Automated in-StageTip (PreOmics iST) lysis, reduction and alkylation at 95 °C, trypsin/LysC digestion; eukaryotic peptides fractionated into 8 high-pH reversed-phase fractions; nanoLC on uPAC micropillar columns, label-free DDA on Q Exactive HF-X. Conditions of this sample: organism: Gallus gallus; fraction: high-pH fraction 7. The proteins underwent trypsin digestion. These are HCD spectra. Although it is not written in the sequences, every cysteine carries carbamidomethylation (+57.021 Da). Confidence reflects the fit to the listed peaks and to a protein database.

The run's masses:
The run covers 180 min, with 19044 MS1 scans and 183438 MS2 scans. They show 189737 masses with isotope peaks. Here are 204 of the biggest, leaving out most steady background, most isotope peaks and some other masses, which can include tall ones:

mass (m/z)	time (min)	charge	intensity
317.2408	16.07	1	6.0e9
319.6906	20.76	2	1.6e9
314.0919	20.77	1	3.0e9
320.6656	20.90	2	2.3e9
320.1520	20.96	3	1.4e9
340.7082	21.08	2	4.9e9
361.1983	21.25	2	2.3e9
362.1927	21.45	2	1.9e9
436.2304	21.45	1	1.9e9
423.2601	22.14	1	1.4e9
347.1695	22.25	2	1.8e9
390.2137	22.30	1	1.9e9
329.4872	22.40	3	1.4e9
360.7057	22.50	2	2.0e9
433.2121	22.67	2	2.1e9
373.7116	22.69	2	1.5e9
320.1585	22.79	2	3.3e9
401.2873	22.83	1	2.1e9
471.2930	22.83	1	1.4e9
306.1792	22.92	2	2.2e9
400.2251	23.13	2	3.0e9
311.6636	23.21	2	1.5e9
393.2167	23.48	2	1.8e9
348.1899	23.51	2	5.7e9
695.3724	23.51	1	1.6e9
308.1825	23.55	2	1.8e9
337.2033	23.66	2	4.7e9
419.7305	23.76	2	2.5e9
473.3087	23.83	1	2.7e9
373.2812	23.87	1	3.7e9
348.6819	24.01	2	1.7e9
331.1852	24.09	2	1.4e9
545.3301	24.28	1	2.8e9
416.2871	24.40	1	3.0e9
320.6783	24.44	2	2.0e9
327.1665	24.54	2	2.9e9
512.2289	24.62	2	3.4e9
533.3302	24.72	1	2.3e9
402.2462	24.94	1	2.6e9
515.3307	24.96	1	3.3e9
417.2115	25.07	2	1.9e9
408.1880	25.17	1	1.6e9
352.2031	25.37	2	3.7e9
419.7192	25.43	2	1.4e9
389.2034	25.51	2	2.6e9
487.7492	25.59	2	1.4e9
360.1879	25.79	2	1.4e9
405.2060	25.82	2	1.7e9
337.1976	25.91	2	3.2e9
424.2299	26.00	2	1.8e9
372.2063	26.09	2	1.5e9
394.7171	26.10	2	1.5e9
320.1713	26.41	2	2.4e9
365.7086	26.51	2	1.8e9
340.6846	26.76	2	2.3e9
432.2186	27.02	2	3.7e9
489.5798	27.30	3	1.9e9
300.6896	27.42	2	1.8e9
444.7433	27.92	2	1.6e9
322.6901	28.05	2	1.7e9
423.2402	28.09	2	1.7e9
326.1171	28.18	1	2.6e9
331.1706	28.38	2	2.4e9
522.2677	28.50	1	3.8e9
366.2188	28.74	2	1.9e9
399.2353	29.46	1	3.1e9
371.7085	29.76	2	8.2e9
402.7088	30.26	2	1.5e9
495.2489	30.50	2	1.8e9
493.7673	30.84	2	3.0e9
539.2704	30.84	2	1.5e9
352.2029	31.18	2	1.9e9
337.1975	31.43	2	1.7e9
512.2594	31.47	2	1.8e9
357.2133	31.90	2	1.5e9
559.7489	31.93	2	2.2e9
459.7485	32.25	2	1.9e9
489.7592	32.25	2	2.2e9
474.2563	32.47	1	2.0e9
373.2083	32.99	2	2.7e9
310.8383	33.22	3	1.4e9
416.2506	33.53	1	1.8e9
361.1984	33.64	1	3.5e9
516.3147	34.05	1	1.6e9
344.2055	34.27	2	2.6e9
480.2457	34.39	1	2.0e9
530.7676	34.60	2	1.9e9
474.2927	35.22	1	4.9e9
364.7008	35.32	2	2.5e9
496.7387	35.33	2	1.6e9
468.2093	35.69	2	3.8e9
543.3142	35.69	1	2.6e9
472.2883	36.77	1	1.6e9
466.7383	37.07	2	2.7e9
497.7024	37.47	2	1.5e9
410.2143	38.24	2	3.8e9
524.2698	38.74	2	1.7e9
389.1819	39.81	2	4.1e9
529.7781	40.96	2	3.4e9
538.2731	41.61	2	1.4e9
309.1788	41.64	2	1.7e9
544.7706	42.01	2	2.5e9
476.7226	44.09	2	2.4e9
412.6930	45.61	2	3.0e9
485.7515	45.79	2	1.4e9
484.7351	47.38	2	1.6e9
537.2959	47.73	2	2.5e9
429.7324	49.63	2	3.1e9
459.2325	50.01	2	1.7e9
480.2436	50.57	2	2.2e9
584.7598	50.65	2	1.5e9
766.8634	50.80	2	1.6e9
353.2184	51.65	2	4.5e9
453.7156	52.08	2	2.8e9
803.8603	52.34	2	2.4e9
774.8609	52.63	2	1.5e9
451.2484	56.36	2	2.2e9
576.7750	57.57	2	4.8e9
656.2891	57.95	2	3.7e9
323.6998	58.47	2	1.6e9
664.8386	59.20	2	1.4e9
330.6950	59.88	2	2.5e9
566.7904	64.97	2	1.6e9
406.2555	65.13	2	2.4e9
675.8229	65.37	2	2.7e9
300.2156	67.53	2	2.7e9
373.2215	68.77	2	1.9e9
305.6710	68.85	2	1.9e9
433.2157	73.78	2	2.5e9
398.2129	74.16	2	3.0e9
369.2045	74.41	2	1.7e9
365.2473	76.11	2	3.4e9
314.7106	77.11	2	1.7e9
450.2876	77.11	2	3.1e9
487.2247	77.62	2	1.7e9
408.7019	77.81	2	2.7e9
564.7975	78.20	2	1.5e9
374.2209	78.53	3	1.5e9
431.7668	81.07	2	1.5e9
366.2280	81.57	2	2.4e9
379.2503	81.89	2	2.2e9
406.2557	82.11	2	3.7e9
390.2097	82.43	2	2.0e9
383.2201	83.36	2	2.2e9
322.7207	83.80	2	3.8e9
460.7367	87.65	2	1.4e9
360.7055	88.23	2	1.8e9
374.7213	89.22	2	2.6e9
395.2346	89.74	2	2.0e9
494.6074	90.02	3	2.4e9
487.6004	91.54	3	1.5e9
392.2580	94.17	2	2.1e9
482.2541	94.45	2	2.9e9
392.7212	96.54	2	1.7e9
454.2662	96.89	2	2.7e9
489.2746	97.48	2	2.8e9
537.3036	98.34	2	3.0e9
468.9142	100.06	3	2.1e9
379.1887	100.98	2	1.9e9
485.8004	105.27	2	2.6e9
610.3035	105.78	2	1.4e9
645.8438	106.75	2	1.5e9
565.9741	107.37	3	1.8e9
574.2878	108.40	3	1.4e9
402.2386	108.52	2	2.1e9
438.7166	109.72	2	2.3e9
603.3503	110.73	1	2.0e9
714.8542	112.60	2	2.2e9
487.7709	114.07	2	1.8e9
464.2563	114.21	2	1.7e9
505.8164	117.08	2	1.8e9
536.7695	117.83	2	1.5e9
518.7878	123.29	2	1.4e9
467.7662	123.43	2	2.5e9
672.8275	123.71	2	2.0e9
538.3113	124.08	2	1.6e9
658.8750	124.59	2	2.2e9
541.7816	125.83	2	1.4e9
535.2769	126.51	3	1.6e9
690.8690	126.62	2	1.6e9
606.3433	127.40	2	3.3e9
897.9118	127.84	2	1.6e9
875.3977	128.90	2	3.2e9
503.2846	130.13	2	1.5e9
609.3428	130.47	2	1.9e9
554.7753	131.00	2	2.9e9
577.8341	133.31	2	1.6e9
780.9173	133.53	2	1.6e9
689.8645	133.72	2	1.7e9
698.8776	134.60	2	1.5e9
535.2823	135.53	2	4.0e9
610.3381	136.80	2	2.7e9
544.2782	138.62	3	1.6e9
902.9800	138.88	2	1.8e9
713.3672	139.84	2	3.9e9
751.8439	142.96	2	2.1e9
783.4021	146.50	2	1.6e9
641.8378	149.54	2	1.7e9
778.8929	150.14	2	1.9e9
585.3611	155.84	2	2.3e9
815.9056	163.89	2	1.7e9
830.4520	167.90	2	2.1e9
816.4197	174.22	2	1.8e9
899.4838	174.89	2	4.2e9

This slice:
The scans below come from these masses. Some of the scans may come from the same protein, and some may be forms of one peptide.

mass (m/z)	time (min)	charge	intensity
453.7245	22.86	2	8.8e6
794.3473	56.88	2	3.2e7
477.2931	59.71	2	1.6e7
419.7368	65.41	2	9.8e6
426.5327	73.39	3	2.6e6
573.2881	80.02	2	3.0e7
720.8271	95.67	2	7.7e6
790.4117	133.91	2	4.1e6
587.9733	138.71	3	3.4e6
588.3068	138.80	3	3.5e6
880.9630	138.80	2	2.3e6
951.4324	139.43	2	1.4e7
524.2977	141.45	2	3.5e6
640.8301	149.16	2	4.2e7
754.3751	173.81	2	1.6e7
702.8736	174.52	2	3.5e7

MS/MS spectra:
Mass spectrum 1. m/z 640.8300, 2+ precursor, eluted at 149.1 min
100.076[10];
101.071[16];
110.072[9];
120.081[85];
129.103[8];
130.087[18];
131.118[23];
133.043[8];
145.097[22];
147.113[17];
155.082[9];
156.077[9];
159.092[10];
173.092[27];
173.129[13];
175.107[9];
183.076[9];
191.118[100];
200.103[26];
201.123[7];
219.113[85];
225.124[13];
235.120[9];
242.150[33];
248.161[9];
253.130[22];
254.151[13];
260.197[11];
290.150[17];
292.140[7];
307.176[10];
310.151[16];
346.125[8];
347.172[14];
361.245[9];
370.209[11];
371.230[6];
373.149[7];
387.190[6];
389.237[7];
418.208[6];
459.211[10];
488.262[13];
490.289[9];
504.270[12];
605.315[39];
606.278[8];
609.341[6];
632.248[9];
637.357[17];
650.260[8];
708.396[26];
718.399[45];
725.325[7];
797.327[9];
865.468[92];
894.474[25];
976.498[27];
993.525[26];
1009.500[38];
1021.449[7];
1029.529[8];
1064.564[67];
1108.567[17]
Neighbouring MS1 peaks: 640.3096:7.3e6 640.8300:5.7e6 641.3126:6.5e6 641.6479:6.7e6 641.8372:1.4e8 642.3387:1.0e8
Candidate peptides: {"ATVDWAFELTK": "99%"}
Protein: N-alpha-acetyltransferase 40 (NAA40, A0A8V0X0B7)
Fragment assignments:
ion	m/z
immonium F	120.081
y10++	605.315
y8	1009.500
b2	173.092
y6	708.396
y7	894.474
a2	145.097
y1-NH3	130.087
y9	1108.567
y5	637.357
y1	147.113
b3-H2O	254.151
immonium W	159.092
y3	361.245
b2-H2O	155.082
y4	490.289
y2	248.161
y1-H2O	129.103
internal-DWA	373.149
b4	387.190

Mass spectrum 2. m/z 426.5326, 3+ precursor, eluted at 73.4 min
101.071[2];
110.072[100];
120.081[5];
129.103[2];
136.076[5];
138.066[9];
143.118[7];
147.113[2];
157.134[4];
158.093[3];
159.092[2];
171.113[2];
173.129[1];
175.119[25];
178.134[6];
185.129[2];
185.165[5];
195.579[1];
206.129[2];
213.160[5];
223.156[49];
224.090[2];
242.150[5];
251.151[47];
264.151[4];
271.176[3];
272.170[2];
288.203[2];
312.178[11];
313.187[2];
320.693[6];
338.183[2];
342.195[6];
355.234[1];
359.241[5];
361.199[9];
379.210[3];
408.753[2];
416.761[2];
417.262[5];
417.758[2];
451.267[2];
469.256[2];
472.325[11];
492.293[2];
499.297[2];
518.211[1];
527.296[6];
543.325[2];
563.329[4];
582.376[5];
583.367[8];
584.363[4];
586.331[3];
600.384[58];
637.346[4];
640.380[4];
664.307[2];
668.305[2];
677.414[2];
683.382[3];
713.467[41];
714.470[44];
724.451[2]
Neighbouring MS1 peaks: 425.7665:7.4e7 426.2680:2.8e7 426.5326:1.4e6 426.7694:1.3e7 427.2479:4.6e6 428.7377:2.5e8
Candidate peptides: no reliable match

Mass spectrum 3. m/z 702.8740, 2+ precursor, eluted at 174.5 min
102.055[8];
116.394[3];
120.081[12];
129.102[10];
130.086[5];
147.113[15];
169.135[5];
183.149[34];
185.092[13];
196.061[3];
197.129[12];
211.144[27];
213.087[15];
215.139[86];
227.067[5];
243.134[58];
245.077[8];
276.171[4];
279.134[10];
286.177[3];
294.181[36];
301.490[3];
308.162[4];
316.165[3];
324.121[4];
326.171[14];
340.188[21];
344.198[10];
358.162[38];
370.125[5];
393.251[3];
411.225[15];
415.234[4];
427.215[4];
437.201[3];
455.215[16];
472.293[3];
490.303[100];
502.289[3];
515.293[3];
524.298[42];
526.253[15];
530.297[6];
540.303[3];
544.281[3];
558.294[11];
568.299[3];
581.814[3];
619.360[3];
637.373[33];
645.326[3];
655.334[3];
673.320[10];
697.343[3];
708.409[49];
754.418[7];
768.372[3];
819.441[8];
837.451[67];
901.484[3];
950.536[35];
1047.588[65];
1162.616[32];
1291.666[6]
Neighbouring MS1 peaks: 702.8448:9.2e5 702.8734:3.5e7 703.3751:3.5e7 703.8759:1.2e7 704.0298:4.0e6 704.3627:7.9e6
Candidate peptides: {"LEDPLEAFPVFK": "99%"}
Protein: N-alpha-acetyltransferase 40 (NAA40, A0A8V0X0B7)
Fragment assignments:
ion	m/z
y4	490.303
a2	215.139
y7	837.451
y9	1047.588
b2	243.134
y6	708.409
y9++	524.298
b3	358.162
y2	294.181
y8	950.536
internal-PL-CO	183.149
y5	637.373
y10	1162.616
internal-PL	211.144
internal-PLE	340.188
b4	455.215
internal-PLEA	411.225
y1	147.113
internal-DP	213.087
internal-DPL	326.171
internal-DP-CO	185.092
immonium F	120.081
internal-PV	197.129
internal-PLEAF	558.294
internal-FPV	344.198
y1-H2O	129.102
immonium E	102.055
internal-ED	245.077
y7-H2O	819.441
y11	1291.666
y1-NH3	130.086
internal-ED-H2O	227.067
internal-PV-CO	169.135
y2-H2O	276.171
internal-AFPV	415.234
y9-H2O++	515.293
b6	697.343
b4-H2O	437.201
a5	540.303
y10++	581.814
b7	768.372
internal-AFP	316.165
b5	568.299
y4-H2O	472.293
y3	393.251

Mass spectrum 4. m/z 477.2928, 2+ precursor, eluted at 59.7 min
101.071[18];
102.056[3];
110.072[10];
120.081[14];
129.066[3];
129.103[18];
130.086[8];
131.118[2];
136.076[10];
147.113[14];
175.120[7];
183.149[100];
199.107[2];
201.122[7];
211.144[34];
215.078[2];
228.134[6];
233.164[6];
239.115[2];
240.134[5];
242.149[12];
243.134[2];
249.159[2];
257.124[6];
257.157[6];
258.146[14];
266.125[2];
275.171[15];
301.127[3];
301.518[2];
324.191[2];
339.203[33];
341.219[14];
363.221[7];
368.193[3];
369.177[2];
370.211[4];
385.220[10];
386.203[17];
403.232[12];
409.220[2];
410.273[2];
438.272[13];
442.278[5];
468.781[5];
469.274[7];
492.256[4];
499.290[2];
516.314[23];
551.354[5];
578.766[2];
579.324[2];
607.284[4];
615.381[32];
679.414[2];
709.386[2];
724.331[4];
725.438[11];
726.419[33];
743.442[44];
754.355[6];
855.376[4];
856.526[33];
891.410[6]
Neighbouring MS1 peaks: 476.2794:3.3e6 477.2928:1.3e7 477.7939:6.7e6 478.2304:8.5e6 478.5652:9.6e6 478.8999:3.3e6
Candidate peptides: {"PLQVIQQK": "99%"}
Protein: HEPACAM family member 2 (HEPACAM2, A0A8V0X8T3)
Fragment assignments:
ion	m/z
a2	183.149
y6	743.442
b2	211.144
b3	339.203
y7	856.526
y6-NH3	726.419
y5	615.381
y4	516.314
y1-H2O	129.103
immonium Q	101.071
y3-NH3	386.203
y2	275.171
y2-NH3	258.146
y1	147.113
internal-LQV	341.219
b4	438.272
y3	403.232
internal-LQ	242.149
y3-H2O	385.220
y1-NH3	130.086
internal-QVIQ	469.274
internal-QV	228.134
internal-QQ	257.124
precursor-NH3++	468.781
b5	551.354
internal-IQQ	370.211
b6	679.414
y4-NH3	499.290

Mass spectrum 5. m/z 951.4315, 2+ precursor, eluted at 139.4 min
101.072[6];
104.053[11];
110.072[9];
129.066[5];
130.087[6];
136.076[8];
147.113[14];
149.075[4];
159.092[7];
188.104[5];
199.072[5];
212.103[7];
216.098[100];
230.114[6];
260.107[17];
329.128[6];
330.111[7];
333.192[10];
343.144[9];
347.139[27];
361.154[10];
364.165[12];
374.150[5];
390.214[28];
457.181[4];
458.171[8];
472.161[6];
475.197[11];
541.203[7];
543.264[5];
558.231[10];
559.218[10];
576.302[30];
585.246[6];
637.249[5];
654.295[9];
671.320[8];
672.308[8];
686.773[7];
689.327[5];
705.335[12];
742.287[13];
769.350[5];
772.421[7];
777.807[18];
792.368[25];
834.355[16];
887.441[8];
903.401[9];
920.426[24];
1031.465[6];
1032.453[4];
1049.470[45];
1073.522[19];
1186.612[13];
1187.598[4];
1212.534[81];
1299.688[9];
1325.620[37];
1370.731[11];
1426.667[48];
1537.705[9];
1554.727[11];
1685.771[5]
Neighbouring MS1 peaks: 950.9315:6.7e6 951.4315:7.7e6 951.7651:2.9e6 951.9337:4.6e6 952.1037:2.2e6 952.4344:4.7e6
Candidate peptides: {"TNMQTLYEQSEWGWK selected as M+1": "99%"}
Protein: N-alpha-acetyltransferase 40 (NAA40, A0A8V0X0B7)
Fragment assignments:
ion	m/z
b2	216.098
y9	1212.534
y11	1426.667
y8	1049.470
y10	1325.620
y3	390.214
b3	347.139
y6	792.368
y7	920.426
internal-MQ	260.107
y1	147.113
y5	705.335
y12	1554.727
b4	475.197
immonium M	104.053
internal-MQT	361.154
y2	333.192
b5-H2O	558.231
b5-NH3	559.218
y12-NH3	1537.705
y7-NH3	903.401
internal-MQT-H2O	343.144
b6-NH3	672.308
b4-NH3	458.171
immonium Y	136.076
b6-H2O	671.320
immonium W	159.092
b3-NH3	330.111
internal-QT-H2O	212.103
y1-NH3	130.087
internal-QT	230.114
y8-H2O	1031.465
immonium Q	101.072
b3-H2O	329.128
b6	689.327
internal-NMQ	374.150
y13	1685.771
a2	188.104
b2-NH3	199.072
y12-NH3++	769.350
y8-NH3	1032.453

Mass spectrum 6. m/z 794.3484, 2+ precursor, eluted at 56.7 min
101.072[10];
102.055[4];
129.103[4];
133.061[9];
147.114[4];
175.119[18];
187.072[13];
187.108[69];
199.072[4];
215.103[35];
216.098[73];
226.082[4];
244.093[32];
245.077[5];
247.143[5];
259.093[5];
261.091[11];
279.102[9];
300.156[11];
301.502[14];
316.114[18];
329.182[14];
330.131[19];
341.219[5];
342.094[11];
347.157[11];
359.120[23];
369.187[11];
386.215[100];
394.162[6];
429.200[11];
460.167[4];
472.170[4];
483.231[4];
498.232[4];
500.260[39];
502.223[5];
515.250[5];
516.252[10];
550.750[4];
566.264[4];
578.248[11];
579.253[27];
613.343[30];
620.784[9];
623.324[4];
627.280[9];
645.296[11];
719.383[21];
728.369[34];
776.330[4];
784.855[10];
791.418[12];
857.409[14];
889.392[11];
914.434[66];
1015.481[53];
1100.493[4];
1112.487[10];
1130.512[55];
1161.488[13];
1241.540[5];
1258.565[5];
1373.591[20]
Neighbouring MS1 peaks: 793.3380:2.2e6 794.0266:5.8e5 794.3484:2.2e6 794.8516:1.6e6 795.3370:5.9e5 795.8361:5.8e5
Candidate peptides: {"DVDQDTGEDLNPNR": "99%"}
Protein: ATP-dependent RNA helicase DHX8 (DHX8, A0A8V0ZZF5)
Fragment assignments:
ion	m/z
y3	386.215
internal-DQ-CO	216.098
a2	187.108
y8	914.434
y10	1130.512
y9	1015.481
y4	500.260
b2	215.103
y6	728.369
internal-DQ	244.093
y5	613.343
internal-DQD	359.120
y12	1373.591
b3	330.131
y1	175.119
y7	857.409
internal-GE	187.072
y3-NH3	369.187
y10-H2O	1112.487
immonium Q	101.072
y11-H2O++	620.784
y11	1258.565
internal-ED	245.077
y11-NH3	1241.540
y4-NH3	483.231
immonium E	102.055
internal-DQDT	460.167

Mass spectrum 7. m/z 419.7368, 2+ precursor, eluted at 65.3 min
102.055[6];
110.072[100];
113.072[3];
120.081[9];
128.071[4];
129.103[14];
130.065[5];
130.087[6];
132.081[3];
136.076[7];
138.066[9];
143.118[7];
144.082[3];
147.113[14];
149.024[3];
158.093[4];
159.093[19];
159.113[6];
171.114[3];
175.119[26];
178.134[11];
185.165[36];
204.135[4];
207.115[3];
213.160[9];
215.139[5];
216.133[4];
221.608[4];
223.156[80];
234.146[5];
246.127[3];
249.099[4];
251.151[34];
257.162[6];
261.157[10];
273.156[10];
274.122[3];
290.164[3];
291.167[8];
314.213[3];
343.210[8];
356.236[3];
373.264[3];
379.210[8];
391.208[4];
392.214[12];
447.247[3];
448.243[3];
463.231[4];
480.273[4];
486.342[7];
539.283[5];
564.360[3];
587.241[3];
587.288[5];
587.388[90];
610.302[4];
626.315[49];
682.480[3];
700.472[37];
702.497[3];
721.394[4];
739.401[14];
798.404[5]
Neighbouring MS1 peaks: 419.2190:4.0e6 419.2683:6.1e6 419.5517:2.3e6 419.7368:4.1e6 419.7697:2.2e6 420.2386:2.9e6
Candidate peptides: {"VLSFTGSK": "99%"}
Protein: ATP-dependent RNA helicase DHX8 (DHX8, A0A8V0ZZF5)
Fragment assignments:
ion	m/z
y6	626.315
a2	185.165
y7	739.401
y1-H2O	129.103
y1	147.113
y4	392.214
y3-H2O	273.156
immonium F	120.081
b2	213.160
y3	291.167
y1-NH3	130.087
y5	539.283
y2	234.146
y2-H2O	216.133
y7-H2O	721.394

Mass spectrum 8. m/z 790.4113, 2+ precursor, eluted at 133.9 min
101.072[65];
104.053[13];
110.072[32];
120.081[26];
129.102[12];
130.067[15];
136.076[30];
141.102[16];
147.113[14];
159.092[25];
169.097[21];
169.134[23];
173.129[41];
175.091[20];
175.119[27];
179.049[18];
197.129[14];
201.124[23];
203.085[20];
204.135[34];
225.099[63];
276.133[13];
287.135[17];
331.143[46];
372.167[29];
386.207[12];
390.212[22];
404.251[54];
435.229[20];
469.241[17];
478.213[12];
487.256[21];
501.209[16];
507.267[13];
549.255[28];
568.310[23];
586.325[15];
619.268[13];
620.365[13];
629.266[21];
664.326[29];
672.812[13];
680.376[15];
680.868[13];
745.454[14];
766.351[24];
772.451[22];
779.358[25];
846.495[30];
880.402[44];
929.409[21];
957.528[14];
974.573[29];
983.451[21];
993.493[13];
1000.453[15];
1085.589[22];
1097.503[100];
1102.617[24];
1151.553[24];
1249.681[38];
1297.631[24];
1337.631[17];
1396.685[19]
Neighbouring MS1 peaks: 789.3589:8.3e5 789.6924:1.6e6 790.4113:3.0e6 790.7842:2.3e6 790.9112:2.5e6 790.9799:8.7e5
Candidate peptides: {"MAQFQQTDLISLGK": "99%"}
Protein: PAN2-PAN3 deadenylation complex subunit PAN3 (PAN3, A0A8V0XQH3)
Fragment assignments:
ion	m/z
immonium Q	101.072
y4	404.251
b3	331.143
y11	1249.681
y2	204.135
y8	846.495
immonium F	120.081
y10	1102.617
y10-NH3	1085.589
a2	175.091
b2	203.085
y9-NH3	957.528
y7	745.454
y1	147.113
immonium M	104.053
b4	478.213
y1-H2O	129.102

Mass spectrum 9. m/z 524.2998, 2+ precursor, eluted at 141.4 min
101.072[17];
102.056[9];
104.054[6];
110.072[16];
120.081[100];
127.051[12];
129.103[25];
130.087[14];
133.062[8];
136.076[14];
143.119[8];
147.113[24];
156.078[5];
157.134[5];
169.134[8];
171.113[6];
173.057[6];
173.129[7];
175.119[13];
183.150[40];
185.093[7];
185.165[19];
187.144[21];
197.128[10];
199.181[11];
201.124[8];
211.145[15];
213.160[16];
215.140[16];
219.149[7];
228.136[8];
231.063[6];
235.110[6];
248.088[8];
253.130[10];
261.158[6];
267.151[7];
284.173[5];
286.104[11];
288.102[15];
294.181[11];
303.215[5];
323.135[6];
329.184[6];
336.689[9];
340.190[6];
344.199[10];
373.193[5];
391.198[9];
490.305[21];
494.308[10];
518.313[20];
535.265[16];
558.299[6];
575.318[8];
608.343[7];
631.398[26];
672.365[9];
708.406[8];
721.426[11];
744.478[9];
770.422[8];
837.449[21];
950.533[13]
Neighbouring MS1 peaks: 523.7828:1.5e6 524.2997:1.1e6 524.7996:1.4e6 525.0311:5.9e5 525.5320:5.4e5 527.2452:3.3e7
Relative to scan 3, the neutral mass is about 357.15 Da lighter. Shared peaks include that scan's y1, y2, y4, y6, y7 and y8. Shifted by that mass: scan 3's b5 to 211.145 (b2 here), b6 to 340.190 (b3 here).
Candidate peptides: {"PLEAFPVFK": "99%"}
Protein: N-alpha-acetyltransferase 40 (NAA40, A0A8V0X0B7)
Fragment assignments:
ion	m/z
immonium F	120.081
a2	183.150
y1-H2O	129.103
y1	147.113
y4	490.305
y7	837.449
b2	211.145
y1-NH3	130.087
y8	950.533
y2	294.181
internal-FPV	344.199
immonium E	102.056
y6	708.406
b5	558.299
b3	340.190

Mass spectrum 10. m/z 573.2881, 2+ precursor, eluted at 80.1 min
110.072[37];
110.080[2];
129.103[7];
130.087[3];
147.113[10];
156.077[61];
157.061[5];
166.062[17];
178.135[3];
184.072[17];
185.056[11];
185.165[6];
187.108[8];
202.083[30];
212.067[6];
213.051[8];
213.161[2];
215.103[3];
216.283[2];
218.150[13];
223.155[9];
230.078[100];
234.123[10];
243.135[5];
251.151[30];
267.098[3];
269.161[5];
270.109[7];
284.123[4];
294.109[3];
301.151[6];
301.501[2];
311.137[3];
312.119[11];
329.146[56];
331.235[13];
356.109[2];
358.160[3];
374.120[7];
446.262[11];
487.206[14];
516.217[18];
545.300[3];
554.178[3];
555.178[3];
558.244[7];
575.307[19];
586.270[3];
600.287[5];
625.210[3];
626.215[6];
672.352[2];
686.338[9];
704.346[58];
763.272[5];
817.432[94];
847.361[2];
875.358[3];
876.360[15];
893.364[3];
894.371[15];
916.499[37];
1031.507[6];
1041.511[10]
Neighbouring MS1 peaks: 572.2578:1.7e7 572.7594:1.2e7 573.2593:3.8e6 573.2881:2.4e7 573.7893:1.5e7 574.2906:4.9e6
Candidate peptides: {"NDVIEEDLAK": "99%"}
Protein: PAN2-PAN3 deadenylation complex subunit PAN3 (PAN3, A0A8V0XQH3)
Fragment assignments:
ion	m/z
b2	230.078
y7	817.432
y6	704.346
b3	329.146
y8	916.499
a2	202.083
y5	575.307
internal-IEED	487.206
y2	218.150
y3	331.235
y4	446.262
b3-NH3	312.119
y1	147.113
y6-H2O	686.338
internal-DV-CO	187.108
b2-NH3	213.051
internal-EED	374.120
y1-H2O	129.103
b2-H2O	212.067
a3	301.151
internal-VI-CO	185.165
internal-IE	243.135
internal-DV	215.103
b3-H2O	311.137
internal-EDL	358.160
y1-NH3	130.087
internal-VI	213.161
internal-EED-H2O	356.109

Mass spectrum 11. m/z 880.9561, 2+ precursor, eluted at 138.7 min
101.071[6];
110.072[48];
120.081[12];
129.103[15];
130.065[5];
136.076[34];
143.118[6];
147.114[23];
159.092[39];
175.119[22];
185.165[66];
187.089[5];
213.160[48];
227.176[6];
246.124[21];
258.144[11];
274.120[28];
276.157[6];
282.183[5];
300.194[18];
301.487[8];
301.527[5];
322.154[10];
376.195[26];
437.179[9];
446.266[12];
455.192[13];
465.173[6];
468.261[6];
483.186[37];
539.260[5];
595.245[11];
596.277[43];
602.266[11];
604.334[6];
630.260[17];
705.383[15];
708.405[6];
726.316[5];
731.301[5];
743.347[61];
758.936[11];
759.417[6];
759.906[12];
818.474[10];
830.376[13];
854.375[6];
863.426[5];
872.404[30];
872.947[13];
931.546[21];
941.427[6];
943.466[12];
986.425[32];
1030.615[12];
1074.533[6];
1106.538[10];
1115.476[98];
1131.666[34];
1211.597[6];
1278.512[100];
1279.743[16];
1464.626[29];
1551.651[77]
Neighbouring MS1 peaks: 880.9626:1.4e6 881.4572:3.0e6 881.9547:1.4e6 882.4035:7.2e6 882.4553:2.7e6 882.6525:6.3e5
Candidate peptides: {"DETHFTVIITSAGLEK": "99%"}
Protein: HEPACAM family member 2 (HEPACAM2, A0A8V0X8T3)
Fragment assignments:
ion	m/z
immonium H	110.072
b4	483.186
y11	1131.666
y1	147.114
y9	931.546
b5	630.260
y1-H2O	129.103
y7	705.383
b7	830.376
a4	455.192
y10	1030.615
b8	943.466
y4	446.266
immonium F	120.081
y2-H2O	258.144
y14++	758.936
a5	602.266
y8	818.474
y2	276.157
y6	604.334
y13++	708.405
b4-H2O	465.173
b6	731.301

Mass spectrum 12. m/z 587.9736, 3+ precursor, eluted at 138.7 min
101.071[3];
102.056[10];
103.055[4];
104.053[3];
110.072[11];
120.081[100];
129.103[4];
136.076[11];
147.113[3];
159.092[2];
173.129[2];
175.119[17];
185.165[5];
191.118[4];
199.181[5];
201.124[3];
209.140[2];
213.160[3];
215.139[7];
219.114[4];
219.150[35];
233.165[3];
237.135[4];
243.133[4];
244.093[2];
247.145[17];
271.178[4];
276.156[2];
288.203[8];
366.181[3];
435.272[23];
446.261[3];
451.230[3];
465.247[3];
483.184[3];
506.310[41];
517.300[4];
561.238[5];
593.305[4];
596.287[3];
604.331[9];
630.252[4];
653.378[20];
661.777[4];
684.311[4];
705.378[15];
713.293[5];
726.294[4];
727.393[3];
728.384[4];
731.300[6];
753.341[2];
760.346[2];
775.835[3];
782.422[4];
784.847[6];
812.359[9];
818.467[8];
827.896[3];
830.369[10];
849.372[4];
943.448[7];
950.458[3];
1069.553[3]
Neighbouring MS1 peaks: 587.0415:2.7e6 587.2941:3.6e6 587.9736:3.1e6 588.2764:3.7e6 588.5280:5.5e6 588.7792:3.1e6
Candidate peptides: {"DETHFTVIITSAGLEK selected as M+1": "99%"}
Protein: HEPACAM family member 2 (HEPACAM2, A0A8V0X8T3)
Fragment assignments:
ion	m/z
immonium F	120.081
y7	705.378
immonium H	110.072
immonium E	102.056
b7	830.369
b7-H2O	812.359
y6	604.331
y8	818.467
b8	943.448
b6	731.300
b6-H2O	713.293
y5	517.300
b5	630.252
y1-H2O	129.103
y1	147.113
y4	446.261
b4	483.184
y2	276.156

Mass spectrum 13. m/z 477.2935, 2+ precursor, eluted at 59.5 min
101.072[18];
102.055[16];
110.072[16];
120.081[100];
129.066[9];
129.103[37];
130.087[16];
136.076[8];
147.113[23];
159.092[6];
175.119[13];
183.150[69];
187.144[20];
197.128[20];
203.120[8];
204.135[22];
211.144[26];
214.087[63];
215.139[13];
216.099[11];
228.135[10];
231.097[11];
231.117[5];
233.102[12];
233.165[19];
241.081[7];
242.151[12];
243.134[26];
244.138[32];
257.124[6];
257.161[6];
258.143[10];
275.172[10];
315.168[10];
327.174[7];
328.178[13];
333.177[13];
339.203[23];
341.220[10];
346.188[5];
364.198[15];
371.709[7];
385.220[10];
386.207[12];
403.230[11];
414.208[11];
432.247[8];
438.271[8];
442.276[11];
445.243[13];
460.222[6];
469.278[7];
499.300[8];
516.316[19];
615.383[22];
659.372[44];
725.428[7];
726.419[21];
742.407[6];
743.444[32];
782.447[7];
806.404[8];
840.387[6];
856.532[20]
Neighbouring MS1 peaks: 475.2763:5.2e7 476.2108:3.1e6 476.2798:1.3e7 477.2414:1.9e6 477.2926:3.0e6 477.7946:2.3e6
The same precursor as scan 4 and at about the same time. Recurring here: scan 4's b4, y1, y2, y3, y4, y5, y6 and y7.
Candidate peptides: {"PLQVIQQK": "99%"}
Protein: HEPACAM family member 2 (HEPACAM2, A0A8V0X8T3)
Fragment assignments:
ion	m/z
a2	183.150
y1-H2O	129.103
y6	743.444
b2	211.144
b3	339.203
y1	147.113
y5	615.383
y6-NH3	726.419
y7	856.532
y4	516.316
immonium Q	101.072
y1-NH3	130.087
y3-NH3	386.207
y3	403.230
y2	275.172
internal-LQV	341.220
y3-H2O	385.220
y2-NH3	258.143
b4	438.271
internal-QVIQ	469.278
y2-H2O	257.161

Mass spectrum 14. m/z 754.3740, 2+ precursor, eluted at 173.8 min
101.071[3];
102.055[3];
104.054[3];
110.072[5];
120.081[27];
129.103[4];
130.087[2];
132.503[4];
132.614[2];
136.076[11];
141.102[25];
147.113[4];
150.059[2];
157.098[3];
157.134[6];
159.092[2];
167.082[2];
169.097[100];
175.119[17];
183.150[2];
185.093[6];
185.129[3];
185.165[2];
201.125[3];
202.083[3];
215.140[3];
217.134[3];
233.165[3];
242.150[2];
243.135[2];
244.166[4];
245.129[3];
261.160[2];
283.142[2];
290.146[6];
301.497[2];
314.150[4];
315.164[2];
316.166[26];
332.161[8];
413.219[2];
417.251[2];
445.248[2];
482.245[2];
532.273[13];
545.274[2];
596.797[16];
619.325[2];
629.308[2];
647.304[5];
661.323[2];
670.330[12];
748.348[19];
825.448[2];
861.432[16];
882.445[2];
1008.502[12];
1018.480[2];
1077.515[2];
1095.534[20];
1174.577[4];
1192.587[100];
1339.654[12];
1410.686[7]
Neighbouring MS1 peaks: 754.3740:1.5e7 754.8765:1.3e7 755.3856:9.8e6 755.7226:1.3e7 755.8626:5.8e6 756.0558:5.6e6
Candidate peptides: {"PAFPSFITDLEDR": "99%"}
Protein: PAN2-PAN3 deadenylation complex subunit PAN3 (PAN3, A0A8V0XQH3)
Fragment assignments:
ion	m/z
b2	169.097
y10	1192.587
immonium F	120.081
b3	316.166
a2	141.102
y9	1095.534
y6	748.348
y1	175.119
y10++	596.797
y7	861.432
y4	532.273
y11++	670.330
y11	1339.654
y8	1008.502
internal-FPS	332.161
y12	1410.686
y2	290.146
internal-PS	185.093
y5	647.304
internal-FPS-H2O	314.150
y10-H2O	1174.577
internal-FP	245.129
internal-FI-CO	233.165
internal-IT	215.140
internal-FP-CO	217.134
immonium E	102.055
internal-PS-CO	157.098
internal-FI	261.160
internal-PSFI	445.248
internal-PS-H2O	167.082
b4	413.219
internal-LE	243.135
b6-H2O	629.308
y11-H2O++	661.323
b5-H2O	482.245
y9-H2O	1077.515

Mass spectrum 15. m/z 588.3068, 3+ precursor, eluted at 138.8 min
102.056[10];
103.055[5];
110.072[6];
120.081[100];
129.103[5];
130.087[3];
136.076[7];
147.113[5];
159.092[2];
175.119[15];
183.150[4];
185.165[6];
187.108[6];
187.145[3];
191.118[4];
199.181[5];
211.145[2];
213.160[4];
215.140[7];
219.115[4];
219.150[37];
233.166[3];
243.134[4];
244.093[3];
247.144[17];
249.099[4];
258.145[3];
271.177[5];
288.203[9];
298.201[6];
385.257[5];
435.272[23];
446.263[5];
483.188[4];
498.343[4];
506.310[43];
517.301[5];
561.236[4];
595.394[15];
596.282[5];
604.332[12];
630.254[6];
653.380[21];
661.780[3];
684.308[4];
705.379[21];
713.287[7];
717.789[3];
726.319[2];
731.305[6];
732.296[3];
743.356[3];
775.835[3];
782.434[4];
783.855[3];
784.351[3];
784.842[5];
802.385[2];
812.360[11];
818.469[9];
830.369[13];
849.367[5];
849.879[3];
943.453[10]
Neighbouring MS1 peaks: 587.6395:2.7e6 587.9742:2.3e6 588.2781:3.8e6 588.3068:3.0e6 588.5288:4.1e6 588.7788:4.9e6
Candidate peptides: {"DETHFTVIITSAGLEK selected as M+2": "99%"}
Protein: HEPACAM family member 2 (HEPACAM2, A0A8V0X8T3)
Fragment assignments:
ion	m/z
immonium F	120.081
y7	705.379
b7	830.369
y6	604.332
b7-H2O	812.360
b8	943.453
immonium E	102.056
y8	818.469
internal-IT	215.140
b6-H2O	713.287
b6	731.305
immonium H	110.072
internal-VI-CO	185.165
b5	630.254
y5	517.301
y1	147.113
y1-H2O	129.103
y4	446.263
internal-LE	243.134
b4	483.188
internal-VI	213.160
y2-H2O	258.145
y1-NH3	130.087
internal-IT-CO	187.145

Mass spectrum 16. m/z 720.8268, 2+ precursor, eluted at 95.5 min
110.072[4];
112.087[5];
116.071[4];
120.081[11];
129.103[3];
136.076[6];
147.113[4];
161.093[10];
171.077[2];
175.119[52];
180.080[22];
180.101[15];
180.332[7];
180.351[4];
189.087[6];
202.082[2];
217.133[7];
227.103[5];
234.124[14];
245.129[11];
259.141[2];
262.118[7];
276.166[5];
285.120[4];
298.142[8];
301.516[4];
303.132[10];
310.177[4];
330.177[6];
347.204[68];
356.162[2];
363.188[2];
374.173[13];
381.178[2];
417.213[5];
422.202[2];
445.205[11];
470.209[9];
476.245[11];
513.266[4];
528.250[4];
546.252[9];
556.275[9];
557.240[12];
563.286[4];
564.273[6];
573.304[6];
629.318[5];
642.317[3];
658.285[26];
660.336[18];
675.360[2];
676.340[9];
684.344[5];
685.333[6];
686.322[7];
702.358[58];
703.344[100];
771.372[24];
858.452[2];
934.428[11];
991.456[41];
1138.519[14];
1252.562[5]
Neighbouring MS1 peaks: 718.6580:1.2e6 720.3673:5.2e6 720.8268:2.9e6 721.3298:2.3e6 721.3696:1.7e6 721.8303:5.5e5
Candidate peptides: {"TSNFGYITSCYK": "99%"}
Protein: PAN2-PAN3 deadenylation complex subunit PAN3 (PAN3, A0A8V0XQH3)
Fragment assignments:
ion	m/z
y8	991.456
y5	658.285
y6	771.372
y9	1138.519
y4	557.240
y7	934.428
immonium F	120.081
b3	303.132
a2	161.093
y3	470.209
immonium Y	136.076
b2	189.087
y10	1252.562
b3-H2O	285.120
y1	147.113
y2	310.177
y1-H2O	129.103
b2-H2O	171.077

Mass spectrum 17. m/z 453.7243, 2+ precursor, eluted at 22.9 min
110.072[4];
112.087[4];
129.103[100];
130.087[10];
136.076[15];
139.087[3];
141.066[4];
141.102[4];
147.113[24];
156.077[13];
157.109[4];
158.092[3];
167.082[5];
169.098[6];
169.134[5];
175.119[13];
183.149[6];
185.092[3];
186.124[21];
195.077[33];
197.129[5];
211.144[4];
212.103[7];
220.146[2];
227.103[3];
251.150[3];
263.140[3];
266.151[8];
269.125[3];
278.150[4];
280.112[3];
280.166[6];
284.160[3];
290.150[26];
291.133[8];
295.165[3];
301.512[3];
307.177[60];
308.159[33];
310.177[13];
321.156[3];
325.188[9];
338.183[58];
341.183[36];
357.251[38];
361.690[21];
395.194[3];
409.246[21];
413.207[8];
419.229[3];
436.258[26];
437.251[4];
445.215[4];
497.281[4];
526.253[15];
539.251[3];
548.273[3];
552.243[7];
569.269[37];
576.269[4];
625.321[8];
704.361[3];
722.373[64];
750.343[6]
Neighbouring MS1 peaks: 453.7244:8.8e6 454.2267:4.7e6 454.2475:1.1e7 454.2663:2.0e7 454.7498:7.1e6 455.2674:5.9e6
Candidate peptides: {"RPEADYR": "90%"}
Protein: HEPACAM family member 2 (HEPACAM2, A0A8V0X8T3)
Fragment assignments:
ion	m/z
y2	338.183
b5	569.269
immonium Y	136.076
y1	175.119
b5-NH3	552.243
y6	750.343
precursor-NH3++	445.215
immonium R-NH3	112.087
y1-H2O	157.109
y2-NH3	321.156
y1-NH3	158.092

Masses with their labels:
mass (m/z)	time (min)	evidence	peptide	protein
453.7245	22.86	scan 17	RPEADYR	HEPACAM2
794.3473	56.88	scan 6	DVDQDTGEDLNPNR	DHX8
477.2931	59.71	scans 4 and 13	PLQVIQQK	HEPACAM2
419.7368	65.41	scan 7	VLSFTGSK	DHX8
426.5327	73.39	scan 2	unassigned	-
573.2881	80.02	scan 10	NDVIEEDLAK	PAN3
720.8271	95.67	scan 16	TSNFGYITSCYK	PAN3
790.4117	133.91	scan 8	MAQFQQTDLISLGK	PAN3
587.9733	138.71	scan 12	DETHFTVIITSAGLEK selected as M+1	HEPACAM2
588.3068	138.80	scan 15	DETHFTVIITSAGLEK selected as M+2	HEPACAM2
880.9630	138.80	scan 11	DETHFTVIITSAGLEK	HEPACAM2
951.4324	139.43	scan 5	TNMQTLYEQSEWGWK selected as M+1	NAA40
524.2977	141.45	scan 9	PLEAFPVFK	NAA40
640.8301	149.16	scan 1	ATVDWAFELTK	NAA40
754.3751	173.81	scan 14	PAFPSFITDLEDR	PAN3
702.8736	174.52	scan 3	LEDPLEAFPVFK	NAA40

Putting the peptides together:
- Scans 1, 3, 5 and 9: 4 peptides of N-alpha-acetyltransferase 40 (NAA40, A0A8V0X0B7). These scans cover residues 90-101 and 123-148 of its 292 residues.
- Scans 4, 11, 12, 13, 15 and 17: 3 peptides of HEPACAM family member 2 (HEPACAM2, A0A8V0X8T3). These scans cover residues 323-338, 374-381 and 385-391 of its 504 residues.
- Scans 6 and 7: 2 peptides of ATP-dependent RNA helicase DHX8 (DHX8, A0A8V0ZZF5). These scans cover residues 290-297 and 304-317 of its 1187 residues.
- Scans 8, 10, 14 and 16: 4 peptides of PAN2-PAN3 deadenylation complex subunit PAN3 (PAN3, A0A8V0XQH3). These scans cover residues 158-170, 443-454, 624-637 and 709-718 of its 832 residues.